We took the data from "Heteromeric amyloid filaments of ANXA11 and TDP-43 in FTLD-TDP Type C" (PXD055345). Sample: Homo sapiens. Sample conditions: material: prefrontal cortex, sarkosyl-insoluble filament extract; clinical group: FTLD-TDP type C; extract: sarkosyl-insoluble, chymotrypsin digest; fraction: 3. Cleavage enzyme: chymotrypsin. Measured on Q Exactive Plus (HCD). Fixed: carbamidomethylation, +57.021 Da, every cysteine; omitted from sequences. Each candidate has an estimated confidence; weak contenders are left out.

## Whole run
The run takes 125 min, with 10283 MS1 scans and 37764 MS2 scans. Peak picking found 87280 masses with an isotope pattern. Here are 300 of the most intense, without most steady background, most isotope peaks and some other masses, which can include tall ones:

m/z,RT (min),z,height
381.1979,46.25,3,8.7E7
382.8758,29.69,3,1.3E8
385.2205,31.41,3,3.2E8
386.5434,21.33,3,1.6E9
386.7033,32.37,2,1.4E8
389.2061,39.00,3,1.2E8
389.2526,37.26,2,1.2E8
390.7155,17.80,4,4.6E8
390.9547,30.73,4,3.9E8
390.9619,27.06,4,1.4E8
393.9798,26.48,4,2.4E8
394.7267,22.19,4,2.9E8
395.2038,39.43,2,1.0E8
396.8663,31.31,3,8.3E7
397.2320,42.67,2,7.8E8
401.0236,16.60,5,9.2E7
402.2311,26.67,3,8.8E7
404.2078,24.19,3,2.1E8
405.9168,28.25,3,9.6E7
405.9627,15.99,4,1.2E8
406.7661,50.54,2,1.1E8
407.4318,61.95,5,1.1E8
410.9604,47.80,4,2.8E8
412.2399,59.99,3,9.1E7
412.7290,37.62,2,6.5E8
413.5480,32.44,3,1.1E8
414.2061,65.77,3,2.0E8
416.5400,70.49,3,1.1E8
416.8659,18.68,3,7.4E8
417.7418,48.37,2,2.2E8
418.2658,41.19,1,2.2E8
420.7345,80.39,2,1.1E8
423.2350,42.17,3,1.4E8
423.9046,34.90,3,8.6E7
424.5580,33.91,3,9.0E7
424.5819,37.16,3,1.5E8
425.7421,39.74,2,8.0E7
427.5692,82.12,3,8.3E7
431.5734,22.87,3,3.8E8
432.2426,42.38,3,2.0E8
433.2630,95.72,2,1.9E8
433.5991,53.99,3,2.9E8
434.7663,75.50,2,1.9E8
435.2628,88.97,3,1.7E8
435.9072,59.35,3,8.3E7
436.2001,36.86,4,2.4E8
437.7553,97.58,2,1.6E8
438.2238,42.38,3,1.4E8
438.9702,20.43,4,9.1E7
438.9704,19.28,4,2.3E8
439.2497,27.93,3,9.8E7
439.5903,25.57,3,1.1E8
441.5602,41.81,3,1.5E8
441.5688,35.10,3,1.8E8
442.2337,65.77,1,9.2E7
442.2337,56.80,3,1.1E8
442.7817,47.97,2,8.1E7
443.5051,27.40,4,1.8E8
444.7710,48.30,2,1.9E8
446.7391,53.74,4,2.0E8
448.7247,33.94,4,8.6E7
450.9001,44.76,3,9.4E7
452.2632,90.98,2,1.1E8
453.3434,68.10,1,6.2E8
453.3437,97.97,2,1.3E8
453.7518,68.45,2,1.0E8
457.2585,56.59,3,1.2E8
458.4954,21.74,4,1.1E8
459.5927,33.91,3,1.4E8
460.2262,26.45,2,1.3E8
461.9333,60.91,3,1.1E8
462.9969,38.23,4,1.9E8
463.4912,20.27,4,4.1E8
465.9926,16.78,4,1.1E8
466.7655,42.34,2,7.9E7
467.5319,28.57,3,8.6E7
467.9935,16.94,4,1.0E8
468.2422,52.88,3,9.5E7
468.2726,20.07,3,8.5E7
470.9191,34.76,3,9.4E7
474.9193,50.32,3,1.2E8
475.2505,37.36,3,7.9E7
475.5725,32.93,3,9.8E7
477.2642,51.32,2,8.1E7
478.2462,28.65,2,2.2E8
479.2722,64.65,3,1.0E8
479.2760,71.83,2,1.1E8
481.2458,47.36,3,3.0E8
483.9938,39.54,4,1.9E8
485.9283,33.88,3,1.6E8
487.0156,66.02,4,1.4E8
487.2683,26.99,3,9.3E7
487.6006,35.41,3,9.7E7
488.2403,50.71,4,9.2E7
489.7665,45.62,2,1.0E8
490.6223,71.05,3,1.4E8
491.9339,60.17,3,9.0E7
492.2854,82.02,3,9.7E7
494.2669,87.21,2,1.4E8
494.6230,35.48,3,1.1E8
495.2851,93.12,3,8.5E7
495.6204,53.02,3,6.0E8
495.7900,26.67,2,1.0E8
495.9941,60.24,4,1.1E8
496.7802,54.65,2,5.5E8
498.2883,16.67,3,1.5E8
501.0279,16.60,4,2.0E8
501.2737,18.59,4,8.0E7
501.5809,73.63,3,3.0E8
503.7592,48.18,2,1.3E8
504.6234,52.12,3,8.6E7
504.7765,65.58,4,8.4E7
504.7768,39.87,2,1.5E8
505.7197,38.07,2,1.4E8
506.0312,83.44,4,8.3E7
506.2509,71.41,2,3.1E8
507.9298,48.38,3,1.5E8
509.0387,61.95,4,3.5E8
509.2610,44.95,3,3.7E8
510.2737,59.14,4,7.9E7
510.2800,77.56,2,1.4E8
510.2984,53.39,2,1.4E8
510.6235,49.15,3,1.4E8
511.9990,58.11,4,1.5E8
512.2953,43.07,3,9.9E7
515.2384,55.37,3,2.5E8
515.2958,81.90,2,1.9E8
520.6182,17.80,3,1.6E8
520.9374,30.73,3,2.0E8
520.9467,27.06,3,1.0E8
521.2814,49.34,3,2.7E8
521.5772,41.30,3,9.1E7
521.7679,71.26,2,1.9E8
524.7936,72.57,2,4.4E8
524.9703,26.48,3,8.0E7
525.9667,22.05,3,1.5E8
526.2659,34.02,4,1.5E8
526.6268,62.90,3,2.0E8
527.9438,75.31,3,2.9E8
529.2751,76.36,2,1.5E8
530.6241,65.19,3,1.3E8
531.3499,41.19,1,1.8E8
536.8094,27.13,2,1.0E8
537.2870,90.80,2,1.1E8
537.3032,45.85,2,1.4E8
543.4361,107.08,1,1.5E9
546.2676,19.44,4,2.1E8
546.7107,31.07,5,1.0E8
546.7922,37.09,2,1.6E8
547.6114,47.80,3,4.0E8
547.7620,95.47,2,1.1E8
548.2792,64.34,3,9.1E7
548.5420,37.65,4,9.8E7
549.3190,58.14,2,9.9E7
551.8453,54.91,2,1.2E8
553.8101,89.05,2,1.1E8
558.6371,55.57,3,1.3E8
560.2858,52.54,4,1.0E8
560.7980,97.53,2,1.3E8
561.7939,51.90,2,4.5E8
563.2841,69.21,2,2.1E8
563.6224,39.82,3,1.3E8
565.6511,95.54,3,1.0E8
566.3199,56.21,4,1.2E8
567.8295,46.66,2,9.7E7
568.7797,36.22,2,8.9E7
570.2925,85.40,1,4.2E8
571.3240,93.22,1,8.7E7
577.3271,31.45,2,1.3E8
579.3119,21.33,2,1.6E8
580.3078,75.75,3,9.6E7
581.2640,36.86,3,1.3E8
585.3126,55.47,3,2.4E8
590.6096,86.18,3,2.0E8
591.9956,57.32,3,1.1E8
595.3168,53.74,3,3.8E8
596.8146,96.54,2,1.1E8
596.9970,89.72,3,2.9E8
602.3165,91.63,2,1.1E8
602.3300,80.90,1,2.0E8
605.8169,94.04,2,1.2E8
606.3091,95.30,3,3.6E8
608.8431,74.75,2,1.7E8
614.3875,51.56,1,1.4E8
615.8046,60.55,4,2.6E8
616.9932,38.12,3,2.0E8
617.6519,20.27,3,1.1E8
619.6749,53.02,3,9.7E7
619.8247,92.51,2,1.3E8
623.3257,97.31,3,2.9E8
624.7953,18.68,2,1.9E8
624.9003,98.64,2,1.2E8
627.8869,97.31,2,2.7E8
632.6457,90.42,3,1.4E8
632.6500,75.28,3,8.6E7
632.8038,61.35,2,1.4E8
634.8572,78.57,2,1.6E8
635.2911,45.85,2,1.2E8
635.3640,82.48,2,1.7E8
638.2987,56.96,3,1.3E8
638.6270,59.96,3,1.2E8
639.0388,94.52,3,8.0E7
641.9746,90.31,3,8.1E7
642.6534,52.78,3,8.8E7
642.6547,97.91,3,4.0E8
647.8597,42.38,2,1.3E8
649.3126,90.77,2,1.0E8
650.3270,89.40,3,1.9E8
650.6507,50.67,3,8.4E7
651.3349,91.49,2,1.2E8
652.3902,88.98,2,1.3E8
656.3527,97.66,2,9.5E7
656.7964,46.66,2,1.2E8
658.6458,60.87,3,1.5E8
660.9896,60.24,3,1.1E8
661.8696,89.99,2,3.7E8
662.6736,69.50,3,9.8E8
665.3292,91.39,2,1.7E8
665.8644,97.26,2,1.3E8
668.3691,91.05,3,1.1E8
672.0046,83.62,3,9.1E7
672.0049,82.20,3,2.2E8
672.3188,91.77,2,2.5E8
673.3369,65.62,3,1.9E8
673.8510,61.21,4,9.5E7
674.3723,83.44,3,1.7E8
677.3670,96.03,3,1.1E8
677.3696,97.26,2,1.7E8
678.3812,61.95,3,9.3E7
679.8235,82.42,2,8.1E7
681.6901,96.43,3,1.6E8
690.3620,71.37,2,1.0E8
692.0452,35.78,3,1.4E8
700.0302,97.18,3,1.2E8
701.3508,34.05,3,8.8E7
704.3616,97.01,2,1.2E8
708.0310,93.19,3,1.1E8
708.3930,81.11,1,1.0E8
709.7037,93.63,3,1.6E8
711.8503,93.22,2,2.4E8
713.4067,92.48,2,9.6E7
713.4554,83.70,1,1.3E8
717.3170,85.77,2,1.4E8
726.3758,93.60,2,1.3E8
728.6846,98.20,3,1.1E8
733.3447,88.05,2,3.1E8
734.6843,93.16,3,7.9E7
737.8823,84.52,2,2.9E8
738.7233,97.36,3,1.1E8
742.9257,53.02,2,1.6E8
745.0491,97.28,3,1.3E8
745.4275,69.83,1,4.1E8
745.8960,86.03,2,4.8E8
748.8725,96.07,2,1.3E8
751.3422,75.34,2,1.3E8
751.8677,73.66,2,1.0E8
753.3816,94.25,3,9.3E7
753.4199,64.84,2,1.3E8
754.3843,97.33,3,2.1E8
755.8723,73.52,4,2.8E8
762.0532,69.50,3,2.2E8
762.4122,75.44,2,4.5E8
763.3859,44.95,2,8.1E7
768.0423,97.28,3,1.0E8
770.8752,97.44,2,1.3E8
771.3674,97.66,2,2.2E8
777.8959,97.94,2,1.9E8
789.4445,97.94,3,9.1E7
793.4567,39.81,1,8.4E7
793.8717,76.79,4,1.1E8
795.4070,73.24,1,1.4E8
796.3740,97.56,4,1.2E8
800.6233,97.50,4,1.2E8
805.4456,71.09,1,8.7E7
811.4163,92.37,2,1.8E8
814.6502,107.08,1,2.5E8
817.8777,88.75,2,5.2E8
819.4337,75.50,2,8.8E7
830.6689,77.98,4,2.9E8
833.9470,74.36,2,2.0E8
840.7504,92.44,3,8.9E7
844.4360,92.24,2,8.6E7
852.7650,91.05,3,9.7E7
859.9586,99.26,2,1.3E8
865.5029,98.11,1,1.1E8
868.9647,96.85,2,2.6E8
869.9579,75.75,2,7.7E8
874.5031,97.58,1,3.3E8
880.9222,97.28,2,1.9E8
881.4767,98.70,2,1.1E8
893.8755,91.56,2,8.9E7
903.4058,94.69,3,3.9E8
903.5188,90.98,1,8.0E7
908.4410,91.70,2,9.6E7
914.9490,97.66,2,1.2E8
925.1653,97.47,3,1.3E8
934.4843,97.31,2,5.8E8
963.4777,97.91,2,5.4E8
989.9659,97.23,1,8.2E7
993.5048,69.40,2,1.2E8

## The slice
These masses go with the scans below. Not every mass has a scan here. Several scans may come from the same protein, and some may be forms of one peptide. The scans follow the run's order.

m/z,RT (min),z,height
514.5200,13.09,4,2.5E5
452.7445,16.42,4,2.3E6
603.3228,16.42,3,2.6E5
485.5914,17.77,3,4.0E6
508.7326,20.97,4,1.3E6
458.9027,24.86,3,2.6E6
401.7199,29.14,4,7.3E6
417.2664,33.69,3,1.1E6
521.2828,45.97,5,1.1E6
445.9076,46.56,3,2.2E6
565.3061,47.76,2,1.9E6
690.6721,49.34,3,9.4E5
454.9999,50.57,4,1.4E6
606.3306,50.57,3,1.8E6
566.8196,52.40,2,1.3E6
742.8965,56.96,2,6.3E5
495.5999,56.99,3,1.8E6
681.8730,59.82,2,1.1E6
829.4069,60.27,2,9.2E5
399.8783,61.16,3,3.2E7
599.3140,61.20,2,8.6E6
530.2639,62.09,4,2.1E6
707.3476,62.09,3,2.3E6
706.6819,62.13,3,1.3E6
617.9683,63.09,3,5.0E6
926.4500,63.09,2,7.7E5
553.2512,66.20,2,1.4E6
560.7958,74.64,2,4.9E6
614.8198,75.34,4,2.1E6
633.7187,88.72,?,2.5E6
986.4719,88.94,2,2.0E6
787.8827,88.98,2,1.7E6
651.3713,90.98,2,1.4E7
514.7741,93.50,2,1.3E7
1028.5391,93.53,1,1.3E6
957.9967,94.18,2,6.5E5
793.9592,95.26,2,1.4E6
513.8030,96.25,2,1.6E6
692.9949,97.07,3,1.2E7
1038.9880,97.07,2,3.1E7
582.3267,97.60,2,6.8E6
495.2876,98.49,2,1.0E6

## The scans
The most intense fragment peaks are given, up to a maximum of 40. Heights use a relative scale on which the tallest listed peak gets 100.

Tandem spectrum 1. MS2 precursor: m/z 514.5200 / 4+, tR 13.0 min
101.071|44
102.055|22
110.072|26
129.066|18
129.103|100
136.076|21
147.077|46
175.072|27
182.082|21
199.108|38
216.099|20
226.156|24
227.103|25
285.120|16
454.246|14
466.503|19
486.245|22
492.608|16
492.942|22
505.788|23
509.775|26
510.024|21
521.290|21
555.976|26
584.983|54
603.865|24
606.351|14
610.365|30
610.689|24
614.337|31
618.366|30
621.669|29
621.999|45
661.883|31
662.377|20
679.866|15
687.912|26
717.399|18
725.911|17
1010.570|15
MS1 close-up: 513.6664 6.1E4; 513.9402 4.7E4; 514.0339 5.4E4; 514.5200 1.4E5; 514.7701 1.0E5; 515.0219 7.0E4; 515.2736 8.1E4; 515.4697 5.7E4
Plausible peptides: none found

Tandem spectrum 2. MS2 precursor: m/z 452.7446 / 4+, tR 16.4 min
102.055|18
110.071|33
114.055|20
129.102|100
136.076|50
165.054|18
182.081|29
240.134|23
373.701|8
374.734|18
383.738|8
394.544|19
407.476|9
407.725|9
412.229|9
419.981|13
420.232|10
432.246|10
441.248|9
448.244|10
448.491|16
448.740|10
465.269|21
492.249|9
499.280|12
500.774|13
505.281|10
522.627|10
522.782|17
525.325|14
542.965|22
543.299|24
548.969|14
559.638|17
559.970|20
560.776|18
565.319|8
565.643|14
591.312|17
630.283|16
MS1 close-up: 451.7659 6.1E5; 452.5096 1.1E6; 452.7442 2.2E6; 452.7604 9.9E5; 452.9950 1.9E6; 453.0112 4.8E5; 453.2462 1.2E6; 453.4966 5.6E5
Plausible peptides: {"(+42.01)-AEKQKHDGRVKIGHY": "90%"}
Explained peaks: 102.055: E immonium; 110.071: H immonium; 114.055: b1; 136.076: Y immonium; 182.081: y1; 373.701: b6-H2O²⁺; 394.544: y10³⁺; 448.244: prec-H2O⁴⁺; 448.491: prec-NH3⁴⁺; 448.740: prec-NH3⁴⁺ isotope; 465.269: y8²⁺; 522.627: y13³⁺; 522.782: y9²⁺; 542.965: b14³⁺; 543.299: b14³⁺ isotope; 565.643: y14³⁺; 591.312: y10²⁺

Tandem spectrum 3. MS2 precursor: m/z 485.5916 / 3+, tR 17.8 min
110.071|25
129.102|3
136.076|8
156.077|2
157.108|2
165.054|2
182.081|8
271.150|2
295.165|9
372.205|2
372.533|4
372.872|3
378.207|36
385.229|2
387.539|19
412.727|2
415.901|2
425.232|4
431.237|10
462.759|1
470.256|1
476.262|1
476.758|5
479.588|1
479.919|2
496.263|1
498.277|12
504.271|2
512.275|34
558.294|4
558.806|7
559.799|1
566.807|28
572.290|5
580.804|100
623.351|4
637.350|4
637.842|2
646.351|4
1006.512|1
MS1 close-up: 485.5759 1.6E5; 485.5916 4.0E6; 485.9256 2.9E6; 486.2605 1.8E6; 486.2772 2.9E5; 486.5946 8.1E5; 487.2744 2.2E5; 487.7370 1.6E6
Plausible peptides: {"RNPQTARQAHLY": "99%"}
Explained peaks: 110.071: H immonium; 136.076: Y immonium; 182.081: y1; 271.150: b2; 295.165: y2; 412.727: b7²⁺; 476.758: b8²⁺; 479.588: prec-H2O³⁺; 479.919: prec-NH3³⁺; 496.263: b4; 512.275: b9²⁺; 572.290: b10-NH3²⁺; 580.804: b10²⁺; 637.350: b11²⁺; 1006.512: b9-NH3

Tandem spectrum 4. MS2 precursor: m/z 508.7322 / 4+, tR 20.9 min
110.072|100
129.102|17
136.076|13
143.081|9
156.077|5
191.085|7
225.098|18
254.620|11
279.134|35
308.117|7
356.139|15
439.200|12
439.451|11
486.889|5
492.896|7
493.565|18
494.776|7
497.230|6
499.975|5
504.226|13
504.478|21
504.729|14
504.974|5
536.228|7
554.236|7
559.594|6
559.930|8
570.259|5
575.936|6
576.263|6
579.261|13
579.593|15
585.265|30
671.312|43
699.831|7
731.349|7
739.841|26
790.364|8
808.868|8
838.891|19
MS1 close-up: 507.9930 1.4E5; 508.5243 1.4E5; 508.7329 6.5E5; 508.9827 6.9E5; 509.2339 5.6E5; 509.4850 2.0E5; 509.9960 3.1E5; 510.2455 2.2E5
Plausible peptides: {"HSMPTHSSPRSRDYNPY": "90%"}
Explained peaks: 110.072: H immonium; 136.076: Y immonium; 225.098: b2; 279.134: y2; 356.139: b3; 492.896: b13³⁺; 493.565: y12³⁺; 504.226: prec-H2O⁴⁺; 504.478: prec-NH3⁴⁺; 504.729: prec-NH3⁴⁺ isotope; 536.228: b5-H2O; 554.236: b5; 559.594: y14³⁺; 559.930: y14³⁺ isotope; 585.265: b15³⁺; 671.312: y11²⁺; 739.841: y12²⁺; 790.364: y13²⁺; 838.891: y14²⁺

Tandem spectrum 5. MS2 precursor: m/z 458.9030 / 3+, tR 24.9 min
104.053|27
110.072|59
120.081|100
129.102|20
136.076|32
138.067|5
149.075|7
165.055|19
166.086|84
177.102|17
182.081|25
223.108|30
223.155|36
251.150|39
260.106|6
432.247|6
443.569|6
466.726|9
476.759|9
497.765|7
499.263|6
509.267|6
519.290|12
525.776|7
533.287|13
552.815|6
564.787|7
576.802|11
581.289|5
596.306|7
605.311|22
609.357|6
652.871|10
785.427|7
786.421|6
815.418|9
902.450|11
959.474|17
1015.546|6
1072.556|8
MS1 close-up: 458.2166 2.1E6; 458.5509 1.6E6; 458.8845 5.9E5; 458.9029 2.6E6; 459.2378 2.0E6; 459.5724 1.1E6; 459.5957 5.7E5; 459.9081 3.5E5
Plausible peptides: {"HLAQRKEMASGF": "99%"}
Explained peaks: 104.053: M immonium; 110.072: H immonium; 120.081: F immonium; 166.086: y1; 223.108: y2; 223.155: a2; 251.150: b2; 432.247: b7²⁺; 497.765: b8²⁺; 533.287: b9²⁺; 576.802: b10²⁺; 596.306: b11-H2O²⁺; 605.311: b11²⁺

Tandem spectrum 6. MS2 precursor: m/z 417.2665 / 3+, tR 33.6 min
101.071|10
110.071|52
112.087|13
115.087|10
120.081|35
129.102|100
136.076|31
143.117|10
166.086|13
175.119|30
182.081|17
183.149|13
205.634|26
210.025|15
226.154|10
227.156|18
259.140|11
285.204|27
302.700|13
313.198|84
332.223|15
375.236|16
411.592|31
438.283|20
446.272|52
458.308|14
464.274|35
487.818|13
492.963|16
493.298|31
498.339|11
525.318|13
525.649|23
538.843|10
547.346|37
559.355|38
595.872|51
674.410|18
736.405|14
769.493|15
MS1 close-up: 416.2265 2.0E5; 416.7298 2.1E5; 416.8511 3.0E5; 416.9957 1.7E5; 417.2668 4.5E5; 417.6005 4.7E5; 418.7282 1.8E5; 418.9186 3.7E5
Plausible peptides: {"RPRAPIIAVTR": "99%"}
Explained peaks: 112.087: R-NH3 immonium; 175.119: y1; 205.634: b3²⁺; 259.140: y2-NH3; 375.236: y3; 411.592: prec-NH3³⁺; 438.283: b8²⁺; 446.272: y4; 464.274: b4-NH3; 487.818: b9²⁺; 547.346: y10²⁺; 559.355: y5; 674.410: b6-NH3; 769.493: y7

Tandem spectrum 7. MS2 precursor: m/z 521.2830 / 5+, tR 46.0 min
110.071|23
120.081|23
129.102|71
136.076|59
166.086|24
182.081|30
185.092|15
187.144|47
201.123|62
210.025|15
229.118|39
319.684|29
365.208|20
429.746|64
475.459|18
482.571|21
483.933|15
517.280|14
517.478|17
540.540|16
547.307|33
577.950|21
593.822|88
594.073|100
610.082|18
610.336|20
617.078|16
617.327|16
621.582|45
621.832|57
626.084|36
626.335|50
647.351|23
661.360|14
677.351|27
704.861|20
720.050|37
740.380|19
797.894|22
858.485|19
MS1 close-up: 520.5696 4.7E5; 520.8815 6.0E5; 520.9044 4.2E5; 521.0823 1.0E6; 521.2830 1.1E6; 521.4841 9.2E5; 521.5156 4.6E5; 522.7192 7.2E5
Plausible peptides: {"VETIKKGIHDADAEARVEARKTY with an M+2 precursor": "99%"}
Explained peaks: 110.071: H immonium; 136.076: Y immonium; 182.081: y1; 201.123: a2; 229.118: b2; 319.684: y5²⁺; 365.208: y9³⁺; 517.280: prec-H2O⁵⁺; 517.478: prec-NH3⁵⁺; 547.307: y9²⁺; 577.950: y15³⁺; 647.351: y11²⁺; 677.351: y18³⁺; 704.861: y12²⁺; 720.050: y19³⁺; 740.380: y13²⁺; 797.894: y14²⁺

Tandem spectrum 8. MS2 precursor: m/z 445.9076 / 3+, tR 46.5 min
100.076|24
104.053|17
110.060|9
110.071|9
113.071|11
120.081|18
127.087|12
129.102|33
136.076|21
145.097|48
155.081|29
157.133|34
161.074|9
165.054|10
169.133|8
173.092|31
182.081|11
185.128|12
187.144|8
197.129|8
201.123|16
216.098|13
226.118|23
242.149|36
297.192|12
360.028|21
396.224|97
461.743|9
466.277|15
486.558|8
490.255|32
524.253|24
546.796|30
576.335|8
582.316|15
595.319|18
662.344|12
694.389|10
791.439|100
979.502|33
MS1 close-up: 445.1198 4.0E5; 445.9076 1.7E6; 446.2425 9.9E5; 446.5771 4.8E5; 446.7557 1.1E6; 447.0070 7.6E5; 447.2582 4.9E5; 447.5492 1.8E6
Plausible peptides: {"ATAIGMPVEKRY": "99%"}
Explained peaks: 104.053: M immonium; 136.076: Y immonium; 145.097: a2; 155.081: b2-H2O; 157.133: int. AI-CO; 169.133: int. PV-CO; 173.092: b2; 182.081: y1; 185.128: int. AI; 197.129: int. PV; 226.118: b3-H2O; 242.149: int. AIG; 396.224: y6²⁺; 461.743: y7²⁺; 466.277: y3; 490.255: y8²⁺; 546.796: y9²⁺; 582.316: y10²⁺; 595.319: y4; 694.389: y5; 791.439: y6; 979.502: y8

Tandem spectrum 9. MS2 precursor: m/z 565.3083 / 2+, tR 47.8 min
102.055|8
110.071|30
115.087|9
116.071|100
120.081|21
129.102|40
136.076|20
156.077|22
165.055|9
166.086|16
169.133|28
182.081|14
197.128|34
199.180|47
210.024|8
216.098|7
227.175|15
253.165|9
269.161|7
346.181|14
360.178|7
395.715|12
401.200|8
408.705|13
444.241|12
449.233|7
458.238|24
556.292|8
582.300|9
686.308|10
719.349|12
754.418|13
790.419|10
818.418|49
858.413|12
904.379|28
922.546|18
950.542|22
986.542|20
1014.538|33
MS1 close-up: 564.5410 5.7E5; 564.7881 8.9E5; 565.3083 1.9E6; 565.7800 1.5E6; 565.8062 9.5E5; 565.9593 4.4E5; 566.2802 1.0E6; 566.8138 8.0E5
Plausible peptides: {"TNTM(+15.99)RVVPVP": "90%"}
Explained peaks: 116.071: y1; 197.128: y2-H2O; 216.098: b2; 360.178: b6²⁺; 401.200: b7-NH3²⁺; 449.233: b8-H2O²⁺; 458.238: b8²⁺; 719.349: b6; 754.418: b7-CH4SO; 790.419: a7; 818.418: b7; 950.542: b9-CH4SO; 986.542: a9; 1014.538: b9

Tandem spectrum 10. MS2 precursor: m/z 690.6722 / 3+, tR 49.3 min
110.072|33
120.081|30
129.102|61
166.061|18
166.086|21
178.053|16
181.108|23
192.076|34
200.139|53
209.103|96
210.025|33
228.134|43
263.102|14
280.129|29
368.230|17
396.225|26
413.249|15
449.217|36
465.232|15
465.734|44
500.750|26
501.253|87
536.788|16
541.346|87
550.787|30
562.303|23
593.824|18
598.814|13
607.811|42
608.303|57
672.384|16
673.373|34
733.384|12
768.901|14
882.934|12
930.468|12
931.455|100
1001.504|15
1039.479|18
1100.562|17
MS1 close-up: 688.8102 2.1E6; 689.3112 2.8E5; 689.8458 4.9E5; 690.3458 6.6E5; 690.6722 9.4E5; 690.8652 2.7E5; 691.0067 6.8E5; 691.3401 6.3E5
Plausible peptides: {"AHPPKSCQVENGRVIACF": "60%"}
Explained peaks: 110.072: H immonium; 120.081: F immonium; 166.086: y1; 181.108: a2; 209.103: b2; 882.934: y15²⁺; 931.455: y16²⁺

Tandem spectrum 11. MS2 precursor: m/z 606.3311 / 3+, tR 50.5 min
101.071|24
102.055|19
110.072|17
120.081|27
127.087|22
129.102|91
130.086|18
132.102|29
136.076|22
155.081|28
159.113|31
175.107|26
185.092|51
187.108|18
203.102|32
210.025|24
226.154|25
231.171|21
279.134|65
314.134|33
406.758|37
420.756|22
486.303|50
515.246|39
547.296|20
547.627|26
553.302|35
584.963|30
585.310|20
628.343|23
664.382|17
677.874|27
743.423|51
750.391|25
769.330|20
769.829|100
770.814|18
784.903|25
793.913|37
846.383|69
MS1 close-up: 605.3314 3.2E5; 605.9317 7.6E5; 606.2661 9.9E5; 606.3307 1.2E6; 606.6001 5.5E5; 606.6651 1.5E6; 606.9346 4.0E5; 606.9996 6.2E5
Plausible peptides: {"TTEPKSSDVRKAAQSVL": "90%"}
Explained peaks: 101.071: Q immonium; 102.055: E immonium; 132.102: y1; 175.107: a2; 185.092: b2-H2O; 203.102: b2; 231.171: y2; 314.134: b3-H2O; 486.303: y9²⁺; 515.246: int. PKSSD; 743.423: y14²⁺; 750.391: b14²⁺; 784.903: b15-H2O²⁺; 793.913: b15²⁺; 846.383: b8

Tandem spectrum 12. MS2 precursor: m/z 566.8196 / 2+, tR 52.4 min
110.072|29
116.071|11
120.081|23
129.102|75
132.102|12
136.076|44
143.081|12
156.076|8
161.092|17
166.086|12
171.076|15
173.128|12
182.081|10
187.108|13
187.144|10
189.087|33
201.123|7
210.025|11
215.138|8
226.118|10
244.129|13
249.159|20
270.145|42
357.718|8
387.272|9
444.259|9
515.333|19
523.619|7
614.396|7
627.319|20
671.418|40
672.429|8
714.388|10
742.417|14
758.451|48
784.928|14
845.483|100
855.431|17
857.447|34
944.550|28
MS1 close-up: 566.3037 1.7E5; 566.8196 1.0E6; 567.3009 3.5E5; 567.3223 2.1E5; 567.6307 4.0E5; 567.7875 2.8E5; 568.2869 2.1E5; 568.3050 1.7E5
Plausible peptides: {"STVSSGVQRVL": "99%"}
Explained peaks: 132.102: y1; 161.092: a2; 171.076: b2-H2O; 173.128: int. TV-CO; 187.108: int. VS; 189.087: b2; 201.123: int. TV; 226.118: int. SGV-H2O; 244.129: int. SGV; 270.145: b3-H2O; 387.272: y3; 515.333: y4; 614.396: y5; 671.418: y6; 758.451: y7; 845.483: y8; 944.550: y9

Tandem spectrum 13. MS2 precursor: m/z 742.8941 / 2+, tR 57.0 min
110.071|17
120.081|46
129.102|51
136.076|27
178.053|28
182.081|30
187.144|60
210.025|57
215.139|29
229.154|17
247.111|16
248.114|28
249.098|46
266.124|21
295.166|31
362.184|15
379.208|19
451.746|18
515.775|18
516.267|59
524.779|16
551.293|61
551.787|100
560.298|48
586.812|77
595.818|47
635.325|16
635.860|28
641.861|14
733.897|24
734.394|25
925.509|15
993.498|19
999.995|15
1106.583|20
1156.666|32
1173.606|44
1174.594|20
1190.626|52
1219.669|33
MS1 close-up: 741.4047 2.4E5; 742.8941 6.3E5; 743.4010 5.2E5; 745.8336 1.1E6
Plausible peptides: {"QHLIAREAEAAIY": "99%"}
Explained peaks: 110.071: H immonium; 136.076: Y immonium; 182.081: y1; 248.114: b2-H2O; 249.098: b2-NH3; 266.124: b2; 295.166: y2; 362.184: b3-NH3; 379.208: b3; 451.746: b8-NH3²⁺; 515.775: b9-H2O²⁺; 516.267: b9-NH3²⁺; 524.779: b9²⁺; 551.293: b10-H2O²⁺; 551.787: b10-NH3²⁺; 560.298: b10²⁺; 586.812: b11-H2O²⁺; 595.818: b11²⁺; 733.897: prec-H2O²⁺; 734.394: prec-H2O²⁺ isotope; 993.498: y9; 1106.583: y10; 1173.606: b11-NH3; 1190.626: b11; 1219.669: y11

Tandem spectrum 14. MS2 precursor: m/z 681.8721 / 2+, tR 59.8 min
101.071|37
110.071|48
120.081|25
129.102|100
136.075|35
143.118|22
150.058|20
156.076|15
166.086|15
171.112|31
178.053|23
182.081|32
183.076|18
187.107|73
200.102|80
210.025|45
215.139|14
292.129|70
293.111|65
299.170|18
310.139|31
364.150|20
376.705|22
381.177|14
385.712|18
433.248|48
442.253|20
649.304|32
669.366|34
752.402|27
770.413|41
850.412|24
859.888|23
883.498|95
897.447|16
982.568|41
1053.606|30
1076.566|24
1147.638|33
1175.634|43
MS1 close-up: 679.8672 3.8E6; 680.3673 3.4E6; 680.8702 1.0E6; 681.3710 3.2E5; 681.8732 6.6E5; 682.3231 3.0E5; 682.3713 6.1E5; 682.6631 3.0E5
Plausible peptides: {"KNAGQAVTIVAQY": "99%"}
Explained peaks: 101.071: Q immonium; 136.075: Y immonium; 143.118: int. AV-CO; 171.112: int. AV; 182.081: y1; 200.102: int. QA; 215.139: int. TI; 292.129: y2-H2O; 293.111: y2-NH3; 299.170: int. QAV; 310.139: y2; 364.150: y3-NH3; 376.705: b8-H2O²⁺; 381.177: y3; 385.712: b8²⁺; 433.248: b9-H2O²⁺; 442.253: b9²⁺; 669.366: b7; 752.402: b8-H2O; 770.413: b8; 883.498: b9; 982.568: b10; 1053.606: b11

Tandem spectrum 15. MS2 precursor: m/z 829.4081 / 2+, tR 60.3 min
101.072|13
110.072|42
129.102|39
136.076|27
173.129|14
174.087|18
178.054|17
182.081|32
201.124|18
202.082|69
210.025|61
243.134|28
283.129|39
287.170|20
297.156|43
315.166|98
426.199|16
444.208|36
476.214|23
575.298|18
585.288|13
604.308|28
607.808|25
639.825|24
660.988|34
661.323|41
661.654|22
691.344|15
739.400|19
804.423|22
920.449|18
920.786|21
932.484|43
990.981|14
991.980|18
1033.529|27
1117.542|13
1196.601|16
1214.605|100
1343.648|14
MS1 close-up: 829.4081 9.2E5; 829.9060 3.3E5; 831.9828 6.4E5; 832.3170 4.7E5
Plausible peptides: {"NSLEPSYQKSLQTY": "99%"}
Explained peaks: 101.072: Q immonium; 136.076: Y immonium; 173.129: int. SL-CO; 174.087: a2; 182.081: y1; 201.124: int. SL; 202.082: b2; 243.134: int. LE; 283.129: y2; 287.170: a3; 297.156: b3-H2O; 315.166: b3; 426.199: b4-H2O; 444.208: b4; 476.214: int. PSYQ; 604.308: int. PSYQK; 607.808: y10²⁺; 691.344: int. PSYQKS; 739.400: y6; 1117.542: y9; 1196.601: y10-H2O; 1214.605: y10; 1343.648: y11

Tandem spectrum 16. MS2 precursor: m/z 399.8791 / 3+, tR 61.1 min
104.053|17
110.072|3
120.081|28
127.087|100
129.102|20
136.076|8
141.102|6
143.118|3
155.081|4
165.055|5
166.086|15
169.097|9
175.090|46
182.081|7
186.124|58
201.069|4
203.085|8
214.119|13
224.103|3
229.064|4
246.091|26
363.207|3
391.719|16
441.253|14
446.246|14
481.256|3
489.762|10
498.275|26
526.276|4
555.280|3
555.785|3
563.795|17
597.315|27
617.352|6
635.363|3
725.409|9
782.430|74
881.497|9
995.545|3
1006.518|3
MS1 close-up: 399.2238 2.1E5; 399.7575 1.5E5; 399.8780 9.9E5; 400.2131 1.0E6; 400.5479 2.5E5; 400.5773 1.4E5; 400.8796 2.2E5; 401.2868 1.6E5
Plausible peptides: {"AMNVGKARGFF": "99%"}
Explained peaks: 104.053: M immonium; 120.081: F immonium; 166.086: y1; 175.090: a2; 186.124: int. GK; 203.085: b2; 214.119: int. NV; 246.091: int. MN; 363.207: y6²⁺; 391.719: y7²⁺; 441.253: y8²⁺; 489.762: y9-NH3²⁺; 498.275: y9²⁺; 526.276: y4; 555.280: y10-NH3²⁺; 555.785: y10-NH3²⁺ isotope; 563.795: y10²⁺; 597.315: y5; 725.409: y6; 782.430: y7; 881.497: y8; 995.545: y9

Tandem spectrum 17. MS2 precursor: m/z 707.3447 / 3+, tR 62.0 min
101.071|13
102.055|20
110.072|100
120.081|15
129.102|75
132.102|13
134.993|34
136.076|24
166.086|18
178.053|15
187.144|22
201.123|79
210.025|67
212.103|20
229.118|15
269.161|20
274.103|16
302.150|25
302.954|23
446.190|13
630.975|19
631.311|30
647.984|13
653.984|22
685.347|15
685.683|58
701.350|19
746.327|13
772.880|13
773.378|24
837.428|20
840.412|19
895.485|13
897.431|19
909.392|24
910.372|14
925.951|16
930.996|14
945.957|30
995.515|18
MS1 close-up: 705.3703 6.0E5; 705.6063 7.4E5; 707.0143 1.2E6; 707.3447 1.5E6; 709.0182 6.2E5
Plausible peptides: {"SGETAKGDYPLEAVRM(+15.99)Q(+0.98)HL with an M+1 precursor": "85%"}
Explained peaks: 102.055: E immonium; 110.072: H immonium; 132.102: y1; 136.076: Y immonium; 269.161: y2; 274.103: b3; 446.190: b5; 631.311: b7; 685.683: prec-CH4SO³⁺; 701.350: y5; 746.327: b8; 773.378: y13²⁺; 837.428: y14²⁺; 909.392: b9; 925.951: b17²⁺

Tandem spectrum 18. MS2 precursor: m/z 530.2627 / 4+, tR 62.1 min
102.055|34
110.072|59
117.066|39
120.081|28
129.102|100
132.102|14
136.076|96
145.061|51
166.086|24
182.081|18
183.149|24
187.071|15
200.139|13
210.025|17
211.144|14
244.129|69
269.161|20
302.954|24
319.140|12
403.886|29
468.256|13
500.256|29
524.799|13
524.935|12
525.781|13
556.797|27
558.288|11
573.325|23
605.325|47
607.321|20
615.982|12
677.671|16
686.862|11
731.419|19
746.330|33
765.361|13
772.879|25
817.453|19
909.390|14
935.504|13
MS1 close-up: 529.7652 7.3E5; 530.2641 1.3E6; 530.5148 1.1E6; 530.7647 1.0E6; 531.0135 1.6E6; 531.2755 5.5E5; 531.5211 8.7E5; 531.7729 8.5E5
Plausible peptides: {"SGETAKGDYPLEAVRM(+15.99)QHL": "99%"}
Explained peaks: 102.055: E immonium; 110.072: H immonium; 117.066: a2; 132.102: y1; 136.076: Y immonium; 145.061: b2; 183.149: int. PL-CO; 187.071: int. GE; 200.139: int. AK; 211.144: int. PL; 269.161: y2; 403.886: y10³⁺; 468.256: y8-CH4SO²⁺; 500.256: y8²⁺; 524.799: y9-CH4SO²⁺; 556.797: y9²⁺; 558.288: y14³⁺; 573.325: y10-CH4SO²⁺; 605.325: y10²⁺; 677.671: y18³⁺; 686.862: y11²⁺; 746.330: b8; 772.879: y13²⁺; 909.390: b9; 935.504: y8-CH4SO

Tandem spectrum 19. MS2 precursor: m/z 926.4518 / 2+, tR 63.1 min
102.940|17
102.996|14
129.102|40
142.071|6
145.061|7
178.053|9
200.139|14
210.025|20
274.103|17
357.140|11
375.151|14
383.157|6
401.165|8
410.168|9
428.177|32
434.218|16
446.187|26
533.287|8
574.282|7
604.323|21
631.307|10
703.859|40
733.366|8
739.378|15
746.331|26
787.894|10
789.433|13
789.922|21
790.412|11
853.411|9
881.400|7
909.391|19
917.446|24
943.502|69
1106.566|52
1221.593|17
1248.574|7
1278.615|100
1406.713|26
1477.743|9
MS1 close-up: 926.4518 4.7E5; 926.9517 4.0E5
Compared with scan 18, the neutral mass is about 266.13 Da lighter. The peaks in common include that scan's b2, b8 and b9.
Plausible peptides: {"SGETAKGDYPLEAVRMQ": "99%"}
Explained peaks: 145.061: b2; 200.139: int. AK; 274.103: b3; 357.140: b4-H2O; 375.151: b4; 428.177: b5-H2O; 434.218: y3; 446.187: b5; 533.287: y4; 574.282: b6; 604.323: y5; 631.307: b7; 703.859: y12²⁺; 733.366: y6; 739.378: y13²⁺; 746.331: b8; 787.894: b15²⁺; 853.411: b16²⁺; 881.400: a9; 909.391: b9; 917.446: prec-H2O²⁺; 943.502: y8; 1106.566: y9; 1221.593: y10; 1248.574: b12; 1278.615: y11; 1406.713: y12; 1477.743: y13

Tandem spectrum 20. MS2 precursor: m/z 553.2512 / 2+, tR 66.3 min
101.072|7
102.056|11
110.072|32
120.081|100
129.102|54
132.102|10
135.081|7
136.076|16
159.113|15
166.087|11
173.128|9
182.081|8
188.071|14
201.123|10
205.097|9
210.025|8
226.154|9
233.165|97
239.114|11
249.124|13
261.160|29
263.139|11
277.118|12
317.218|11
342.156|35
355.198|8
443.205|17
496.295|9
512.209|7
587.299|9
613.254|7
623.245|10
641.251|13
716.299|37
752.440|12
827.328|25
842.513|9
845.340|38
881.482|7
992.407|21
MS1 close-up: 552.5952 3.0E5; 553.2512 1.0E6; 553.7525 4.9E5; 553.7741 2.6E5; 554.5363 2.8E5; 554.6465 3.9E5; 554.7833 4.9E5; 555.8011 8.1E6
Plausible peptides: {"IFEGTDTHW": "99%"}
Explained peaks: 102.056: E immonium; 110.072: H immonium; 120.081: F immonium; 205.097: y1; 233.165: a2; 239.114: int. TH; 249.124: int. FE-CO; 261.160: b2; 277.118: int. FE; 342.156: y2; 443.205: y3; 716.299: y6; 827.328: y7-H2O; 845.340: y7; 992.407: y8

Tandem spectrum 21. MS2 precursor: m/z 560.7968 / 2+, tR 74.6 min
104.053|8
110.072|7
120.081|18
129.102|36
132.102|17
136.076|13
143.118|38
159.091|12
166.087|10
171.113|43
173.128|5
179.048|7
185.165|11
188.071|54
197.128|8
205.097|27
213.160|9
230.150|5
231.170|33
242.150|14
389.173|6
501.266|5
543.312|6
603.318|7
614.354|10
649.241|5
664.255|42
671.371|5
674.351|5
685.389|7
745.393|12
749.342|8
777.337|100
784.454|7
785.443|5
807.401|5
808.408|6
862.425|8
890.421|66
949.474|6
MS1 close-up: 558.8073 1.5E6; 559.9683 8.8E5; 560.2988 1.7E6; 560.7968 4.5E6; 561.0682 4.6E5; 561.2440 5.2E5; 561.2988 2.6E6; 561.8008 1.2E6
Plausible peptides: {"KCCSGAIIVL": "90%"}
Explained peaks: 132.102: y1; 213.160: y2-H2O; 231.170: y2; 242.150: int. GAI; 389.173: b7²⁺; 664.255: b6; 749.342: a7; 777.337: b7; 862.425: a8; 890.421: b8

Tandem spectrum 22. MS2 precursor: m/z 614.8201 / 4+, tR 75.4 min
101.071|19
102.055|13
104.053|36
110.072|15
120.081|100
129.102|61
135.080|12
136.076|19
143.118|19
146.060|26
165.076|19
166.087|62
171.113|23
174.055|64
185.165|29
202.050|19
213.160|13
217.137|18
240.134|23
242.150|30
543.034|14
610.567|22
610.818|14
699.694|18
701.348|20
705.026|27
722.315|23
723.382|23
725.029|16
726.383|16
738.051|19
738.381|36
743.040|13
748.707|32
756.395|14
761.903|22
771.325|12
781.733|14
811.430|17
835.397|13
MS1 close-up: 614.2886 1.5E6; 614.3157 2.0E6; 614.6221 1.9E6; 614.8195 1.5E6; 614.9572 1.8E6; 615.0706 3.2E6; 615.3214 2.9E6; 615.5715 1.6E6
Plausible peptides: no reliable match

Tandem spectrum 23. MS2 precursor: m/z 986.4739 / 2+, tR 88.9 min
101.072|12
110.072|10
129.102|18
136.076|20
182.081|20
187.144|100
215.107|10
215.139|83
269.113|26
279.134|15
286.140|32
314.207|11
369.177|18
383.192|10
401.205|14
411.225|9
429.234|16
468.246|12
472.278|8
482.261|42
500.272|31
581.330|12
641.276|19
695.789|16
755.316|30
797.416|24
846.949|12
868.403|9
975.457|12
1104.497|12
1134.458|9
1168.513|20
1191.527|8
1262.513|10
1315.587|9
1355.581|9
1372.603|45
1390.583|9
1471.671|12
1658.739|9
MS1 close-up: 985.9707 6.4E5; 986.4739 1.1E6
Plausible peptides: no reliable match

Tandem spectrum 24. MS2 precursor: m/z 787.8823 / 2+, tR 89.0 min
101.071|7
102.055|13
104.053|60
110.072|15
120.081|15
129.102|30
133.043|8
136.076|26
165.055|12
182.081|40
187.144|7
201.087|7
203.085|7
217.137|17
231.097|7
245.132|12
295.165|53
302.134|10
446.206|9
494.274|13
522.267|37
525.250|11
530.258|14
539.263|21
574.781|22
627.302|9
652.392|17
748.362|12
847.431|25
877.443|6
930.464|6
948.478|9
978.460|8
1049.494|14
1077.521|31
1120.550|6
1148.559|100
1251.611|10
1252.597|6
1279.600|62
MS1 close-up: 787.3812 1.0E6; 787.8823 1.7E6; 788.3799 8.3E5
Plausible peptides: {"VGDLHPEVTEAMLY with an M+1 precursor": "99%"}
Explained peaks: 102.055: E immonium; 104.053: M immonium; 110.072: H immonium; 129.102: a2; 136.076: Y immonium; 182.081: y1; 201.087: int. EA; 203.085: int. AM; 217.137: int. ML-CO; 231.097: int. TE; 245.132: int. ML; 295.165: y2; 302.134: int. TEA; 494.274: a5; 522.267: b5; 530.258: b10-H2O²⁺; 539.263: b10²⁺; 574.781: b11²⁺; 627.302: int. PEVTEA; 748.362: b7; 847.431: b8; 930.464: b9-H2O; 948.478: b9; 1077.521: b10; 1148.559: b11; 1251.611: a12; 1279.600: b12

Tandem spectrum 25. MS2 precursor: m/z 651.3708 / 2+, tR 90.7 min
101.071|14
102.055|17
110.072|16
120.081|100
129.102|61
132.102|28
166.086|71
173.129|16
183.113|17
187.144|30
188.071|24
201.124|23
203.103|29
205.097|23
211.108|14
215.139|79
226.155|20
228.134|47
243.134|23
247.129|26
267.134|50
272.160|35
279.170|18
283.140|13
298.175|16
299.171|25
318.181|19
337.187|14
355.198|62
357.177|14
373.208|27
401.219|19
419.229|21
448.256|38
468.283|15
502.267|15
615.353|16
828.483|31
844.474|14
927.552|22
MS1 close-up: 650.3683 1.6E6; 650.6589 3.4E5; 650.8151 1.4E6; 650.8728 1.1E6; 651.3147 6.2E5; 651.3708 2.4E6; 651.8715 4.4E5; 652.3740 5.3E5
Plausible peptides: {"KLVSLASEVQDL": "90%"}
Explained peaks: 101.071: Q immonium; 102.055: E immonium; 132.102: y1; 247.129: y2; 357.177: y3-H2O; 828.483: b8; 927.552: b9

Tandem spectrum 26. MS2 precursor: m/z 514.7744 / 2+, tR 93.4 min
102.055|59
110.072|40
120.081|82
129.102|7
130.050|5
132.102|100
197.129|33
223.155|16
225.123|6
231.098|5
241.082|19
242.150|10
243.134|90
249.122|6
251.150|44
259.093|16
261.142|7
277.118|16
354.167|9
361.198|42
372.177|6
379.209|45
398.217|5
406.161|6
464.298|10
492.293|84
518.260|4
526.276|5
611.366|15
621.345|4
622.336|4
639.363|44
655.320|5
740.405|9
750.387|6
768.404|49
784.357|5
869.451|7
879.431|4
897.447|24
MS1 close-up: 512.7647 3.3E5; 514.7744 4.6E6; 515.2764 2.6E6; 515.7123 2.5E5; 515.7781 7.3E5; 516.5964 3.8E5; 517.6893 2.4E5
Plausible peptides: {"HLQLFEEL": "98%"}
Explained peaks: 102.055: E immonium; 110.072: H immonium; 120.081: F immonium; 132.102: y1; 223.155: a2; 231.098: int. EE-CO; 241.082: int. EE-H2O; 242.150: int. LQ; 243.134: y2-H2O; 249.122: int. FE-CO; 251.150: b2; 259.093: int. EE; 261.142: y2; 277.118: int. FE; 361.198: b3-H2O; 372.177: y3-H2O; 379.209: b3; 406.161: int. FEE; 464.298: a4; 492.293: b4; 518.260: int. QLFE; 611.366: a5; 622.336: b5-NH3; 639.363: b5; 740.405: a6; 750.387: b6-H2O; 768.404: b6; 869.451: a7; 879.431: b7-H2O; 897.447: b7

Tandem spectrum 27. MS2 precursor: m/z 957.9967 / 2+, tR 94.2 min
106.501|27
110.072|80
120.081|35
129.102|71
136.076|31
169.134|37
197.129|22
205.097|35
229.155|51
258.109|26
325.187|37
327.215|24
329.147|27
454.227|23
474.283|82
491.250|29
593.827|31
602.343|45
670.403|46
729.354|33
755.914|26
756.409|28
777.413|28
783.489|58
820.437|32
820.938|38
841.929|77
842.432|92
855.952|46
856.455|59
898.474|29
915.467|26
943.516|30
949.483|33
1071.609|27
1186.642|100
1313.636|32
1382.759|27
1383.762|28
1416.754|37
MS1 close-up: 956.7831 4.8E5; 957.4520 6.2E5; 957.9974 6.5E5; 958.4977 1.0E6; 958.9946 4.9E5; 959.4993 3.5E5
Plausible peptides: {"RGIFPVLCKDPVQEAW": "99%"}
Explained peaks: 120.081: F immonium; 169.134: int. PV-CO; 197.129: int. PV; 205.097: y1; 258.109: int. QE; 325.187: int. PVQ; 327.215: b3; 329.147: int. QEA; 454.227: int. PVQE; 474.283: b4; 593.827: b10²⁺; 670.403: b6; 729.354: y6; 755.914: b13²⁺; 783.489: b7; 820.437: b14²⁺; 820.938: b14²⁺ isotope; 842.432: y14-H2O²⁺; 855.952: b15²⁺; 856.455: b15²⁺ isotope; 943.516: b8; 949.483: prec-NH3²⁺; 1071.609: b9; 1186.642: b10; 1382.759: b12; 1383.762: b12 isotope

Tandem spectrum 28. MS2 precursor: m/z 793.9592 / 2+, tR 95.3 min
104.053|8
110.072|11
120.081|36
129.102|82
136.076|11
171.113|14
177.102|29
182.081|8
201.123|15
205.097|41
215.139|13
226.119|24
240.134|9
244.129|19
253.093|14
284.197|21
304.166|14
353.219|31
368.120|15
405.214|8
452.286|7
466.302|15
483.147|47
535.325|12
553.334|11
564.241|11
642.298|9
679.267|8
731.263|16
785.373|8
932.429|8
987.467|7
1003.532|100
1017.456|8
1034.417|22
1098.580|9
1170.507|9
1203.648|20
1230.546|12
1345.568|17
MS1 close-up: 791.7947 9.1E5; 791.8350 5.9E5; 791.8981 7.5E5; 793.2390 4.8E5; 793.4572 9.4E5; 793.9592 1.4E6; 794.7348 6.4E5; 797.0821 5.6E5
Plausible peptides: {"LGLVSLPAASVAGRQF with an M+1 precursor": "90%"}
Explained peaks: 120.081: F immonium; 171.113: b2; 240.134: int. PAA; 284.197: b3; 353.219: int. LPAA; 452.286: b5-H2O; 1003.532: y10; 1203.648: y12

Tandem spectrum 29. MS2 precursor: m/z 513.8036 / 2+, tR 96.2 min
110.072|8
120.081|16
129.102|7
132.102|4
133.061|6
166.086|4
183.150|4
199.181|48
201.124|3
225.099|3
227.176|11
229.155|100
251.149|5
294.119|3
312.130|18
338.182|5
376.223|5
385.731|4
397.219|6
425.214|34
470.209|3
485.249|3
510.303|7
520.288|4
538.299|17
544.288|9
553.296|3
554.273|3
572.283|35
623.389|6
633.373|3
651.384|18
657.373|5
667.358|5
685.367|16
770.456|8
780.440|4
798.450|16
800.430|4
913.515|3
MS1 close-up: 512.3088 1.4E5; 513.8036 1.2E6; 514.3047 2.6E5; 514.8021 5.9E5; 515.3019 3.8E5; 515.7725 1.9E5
Plausible peptides: {"LLSSHLFPL": "99%"}
Explained peaks: 110.072: H immonium; 120.081: F immonium; 132.102: y1; 199.181: a2; 201.124: int. LS; 225.099: int. SH; 227.176: b2; 229.155: y2; 251.149: int. HL; 294.119: int. SSH-H2O; 312.130: int. SSH; 338.182: int. SHL; 376.223: y3; 425.214: int. LSSH; 485.249: int. SHLF; 510.303: a5; 520.288: b5-H2O; 538.299: b5; 623.389: a6; 633.373: b6-H2O; 651.384: b6; 770.456: a7; 780.440: b7-H2O; 798.450: b7; 800.430: y7; 913.515: y8

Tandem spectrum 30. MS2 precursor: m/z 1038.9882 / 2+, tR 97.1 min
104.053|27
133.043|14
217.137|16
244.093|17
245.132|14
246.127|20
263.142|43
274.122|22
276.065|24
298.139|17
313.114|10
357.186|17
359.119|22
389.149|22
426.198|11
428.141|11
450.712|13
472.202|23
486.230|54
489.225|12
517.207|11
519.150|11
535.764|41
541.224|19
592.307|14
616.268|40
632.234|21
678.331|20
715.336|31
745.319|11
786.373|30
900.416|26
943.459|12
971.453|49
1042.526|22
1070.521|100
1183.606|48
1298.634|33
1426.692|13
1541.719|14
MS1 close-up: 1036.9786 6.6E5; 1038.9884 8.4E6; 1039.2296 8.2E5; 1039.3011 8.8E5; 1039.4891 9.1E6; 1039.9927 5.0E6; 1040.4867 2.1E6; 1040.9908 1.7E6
Plausible peptides: {"RAEGSDVANAVLDGADCIML": "99%"}
Explained peaks: 104.053: M immonium; 133.043: C(cam) immonium; 244.093: int. DGA; 245.132: y2-H2O; 246.127: int. CI-CO; 263.142: y2; 274.122: int. CI; 276.065: int. DC; 357.186: b3; 359.119: int. DGAD; 389.149: int. DCI; 486.230: b10²⁺; 535.764: b11²⁺; 592.307: b12²⁺; 616.268: b6; 678.331: b14²⁺; 715.336: b7; 786.373: b8; 900.416: b9; 943.459: a10; 971.453: b10; 1042.526: a11; 1070.521: b11; 1183.606: b12; 1298.634: b13; 1426.692: b15; 1541.719: b16

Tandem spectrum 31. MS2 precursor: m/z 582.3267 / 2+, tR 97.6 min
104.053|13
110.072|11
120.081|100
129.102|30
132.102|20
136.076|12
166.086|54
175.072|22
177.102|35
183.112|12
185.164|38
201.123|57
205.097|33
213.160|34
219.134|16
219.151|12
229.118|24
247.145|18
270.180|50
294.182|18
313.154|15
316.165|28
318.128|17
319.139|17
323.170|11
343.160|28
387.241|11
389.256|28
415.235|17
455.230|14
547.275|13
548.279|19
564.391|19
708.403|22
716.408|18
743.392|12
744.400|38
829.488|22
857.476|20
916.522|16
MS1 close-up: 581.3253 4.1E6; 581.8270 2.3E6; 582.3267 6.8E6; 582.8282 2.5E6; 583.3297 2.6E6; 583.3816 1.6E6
Plausible peptides: unknown

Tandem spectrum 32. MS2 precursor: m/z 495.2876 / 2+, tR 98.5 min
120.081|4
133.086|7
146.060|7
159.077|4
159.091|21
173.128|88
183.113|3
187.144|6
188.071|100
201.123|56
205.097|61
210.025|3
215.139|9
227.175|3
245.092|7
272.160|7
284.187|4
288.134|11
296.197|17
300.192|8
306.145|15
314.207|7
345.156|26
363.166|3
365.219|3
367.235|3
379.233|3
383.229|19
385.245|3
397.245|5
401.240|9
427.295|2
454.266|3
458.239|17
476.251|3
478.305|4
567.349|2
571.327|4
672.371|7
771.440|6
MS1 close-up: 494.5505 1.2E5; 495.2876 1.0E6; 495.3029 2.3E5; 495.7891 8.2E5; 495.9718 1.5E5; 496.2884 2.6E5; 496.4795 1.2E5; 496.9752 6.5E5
Plausible peptides: {"SLVTILGTW": "99%"}
Explained peaks: 159.077: int. GT; 159.091: W immonium; 173.128: a2; 183.113: b2-H2O; 187.144: int. TI-CO; 201.123: b2; 205.097: y1; 215.139: int. TI; 227.175: int. IL; 272.160: int. LGT; 288.134: y2-H2O; 296.197: int. LVT-H2O; 300.192: b3; 306.145: y2; 314.207: int. LVT; 345.156: y3-H2O; 363.166: y3; 383.229: b4-H2O; 385.245: int. TILG; 401.240: b4; 458.239: y4-H2O; 476.251: y4; 571.327: y5-H2O; 672.371: y6-H2O; 771.440: y7-H2O

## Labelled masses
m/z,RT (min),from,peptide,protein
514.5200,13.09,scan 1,not assigned,-
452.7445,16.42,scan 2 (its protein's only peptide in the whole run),(+42.01)-AEKQKHDGRVKIGHY,PRKAA2 (or a close relative) (rests on one peptide)
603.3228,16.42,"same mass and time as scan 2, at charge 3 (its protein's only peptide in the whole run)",(+42.01)-AEKQKHDGRVKIGHY,PRKAA2 (or a close relative) (rests on one peptide)
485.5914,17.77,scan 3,RNPQTARQAHLY,PKM
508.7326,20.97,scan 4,HSMPTHSSPRSRDYNPY,CLASP2
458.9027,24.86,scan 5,HLAQRKEMASGF,MBOAT7
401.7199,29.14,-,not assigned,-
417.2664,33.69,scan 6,RPRAPIIAVTR,PKM
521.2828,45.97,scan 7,VETIKKGIHDADAEARVEARKTY with an M+2 precursor,CLASP2
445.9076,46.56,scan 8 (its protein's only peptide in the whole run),ATAIGMPVEKRY,MFSD10 (rests on one peptide)
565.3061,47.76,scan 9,TNTM(+15.99)RVVPVP,PKM
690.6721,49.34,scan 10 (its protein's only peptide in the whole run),AHPPKSCQVENGRVIACF (uncertain),"MBNL2, if the peptide is right (rests on one peptide)"
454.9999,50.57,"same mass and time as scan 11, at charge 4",TTEPKSSDVRKAAQSVL,CLASP2
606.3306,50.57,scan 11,TTEPKSSDVRKAAQSVL,CLASP2
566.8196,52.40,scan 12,STVSSGVQRVL,CLASP2
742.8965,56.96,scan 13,QHLIAREAEAAIY,PKM
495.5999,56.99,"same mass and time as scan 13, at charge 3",QHLIAREAEAAIY,PKM
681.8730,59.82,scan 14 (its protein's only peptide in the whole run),KNAGQAVTIVAQY,DLG1 (rests on one peptide)
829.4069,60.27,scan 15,NSLEPSYQKSLQTY,CLASP2
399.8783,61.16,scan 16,AMNVGKARGFF,PKM
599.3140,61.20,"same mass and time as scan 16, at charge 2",AMNVGKARGFF,PKM
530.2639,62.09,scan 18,SGETAKGDYPLEAVRM(+15.99)QHL,PKM
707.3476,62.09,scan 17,SGETAKGDYPLEAVRM(+15.99)Q(+0.98)HL with an M+1 precursor,PKM
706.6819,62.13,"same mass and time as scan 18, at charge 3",SGETAKGDYPLEAVRM(+15.99)QHL,PKM
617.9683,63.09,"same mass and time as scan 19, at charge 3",SGETAKGDYPLEAVRMQ,PKM
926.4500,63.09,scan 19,SGETAKGDYPLEAVRMQ,PKM
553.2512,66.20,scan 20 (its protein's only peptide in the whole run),IFEGTDTHW,SLC27A4 (rests on one peptide)
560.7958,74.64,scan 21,KCCSGAIIVL,PKM
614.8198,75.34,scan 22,not assigned,-
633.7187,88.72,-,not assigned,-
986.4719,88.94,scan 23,not assigned,-
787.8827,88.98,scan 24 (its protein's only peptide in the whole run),VGDLHPEVTEAMLY with an M+1 precursor,PABPC1L2A (rests on one peptide)
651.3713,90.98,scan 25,KLVSLASEVQDL,MBOAT7
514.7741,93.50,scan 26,HLQLFEEL,PKM
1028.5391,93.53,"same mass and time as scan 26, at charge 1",HLQLFEEL,PKM
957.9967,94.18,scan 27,RGIFPVLCKDPVQEAW,PKM
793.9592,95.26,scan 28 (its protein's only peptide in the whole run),LGLVSLPAASVAGRQF with an M+1 precursor,DAB2IP (rests on one peptide)
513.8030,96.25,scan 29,LLSSHLFPL,MBOAT7
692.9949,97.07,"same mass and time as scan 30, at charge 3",RAEGSDVANAVLDGADCIML,PKM
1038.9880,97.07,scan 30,RAEGSDVANAVLDGADCIML,PKM
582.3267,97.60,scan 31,not assigned,-
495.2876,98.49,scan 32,SLVTILGTW,MBOAT7

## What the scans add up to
- Scans 3, 6, 9, 13, 16, 17, 18, 19, 21, 26, 27 and 30: 11 peptides of Pyruvate kinase PKM (PKM, P14618). These scans cover residues 342-398, 422-431, 445-482, 493-503 and 522-531 of its 531 residues.
- Scans 4, 7, 11, 12 and 15: 5 peptides of CLIP-associating protein 2 (CLASP2, O75122). These scans cover residues 256-278, 294-307, 474-484, 829-845 and 1006-1022 of its 1294 residues.
- Scans 5, 25, 29 and 32: 4 peptides of Membrane-bound acylglycerophosphatidylinositol O-acyltransferase MBOAT7 (MBOAT7, Q96N66). These scans cover residues 53-61, 111-134 and 206-214 of its 472 residues.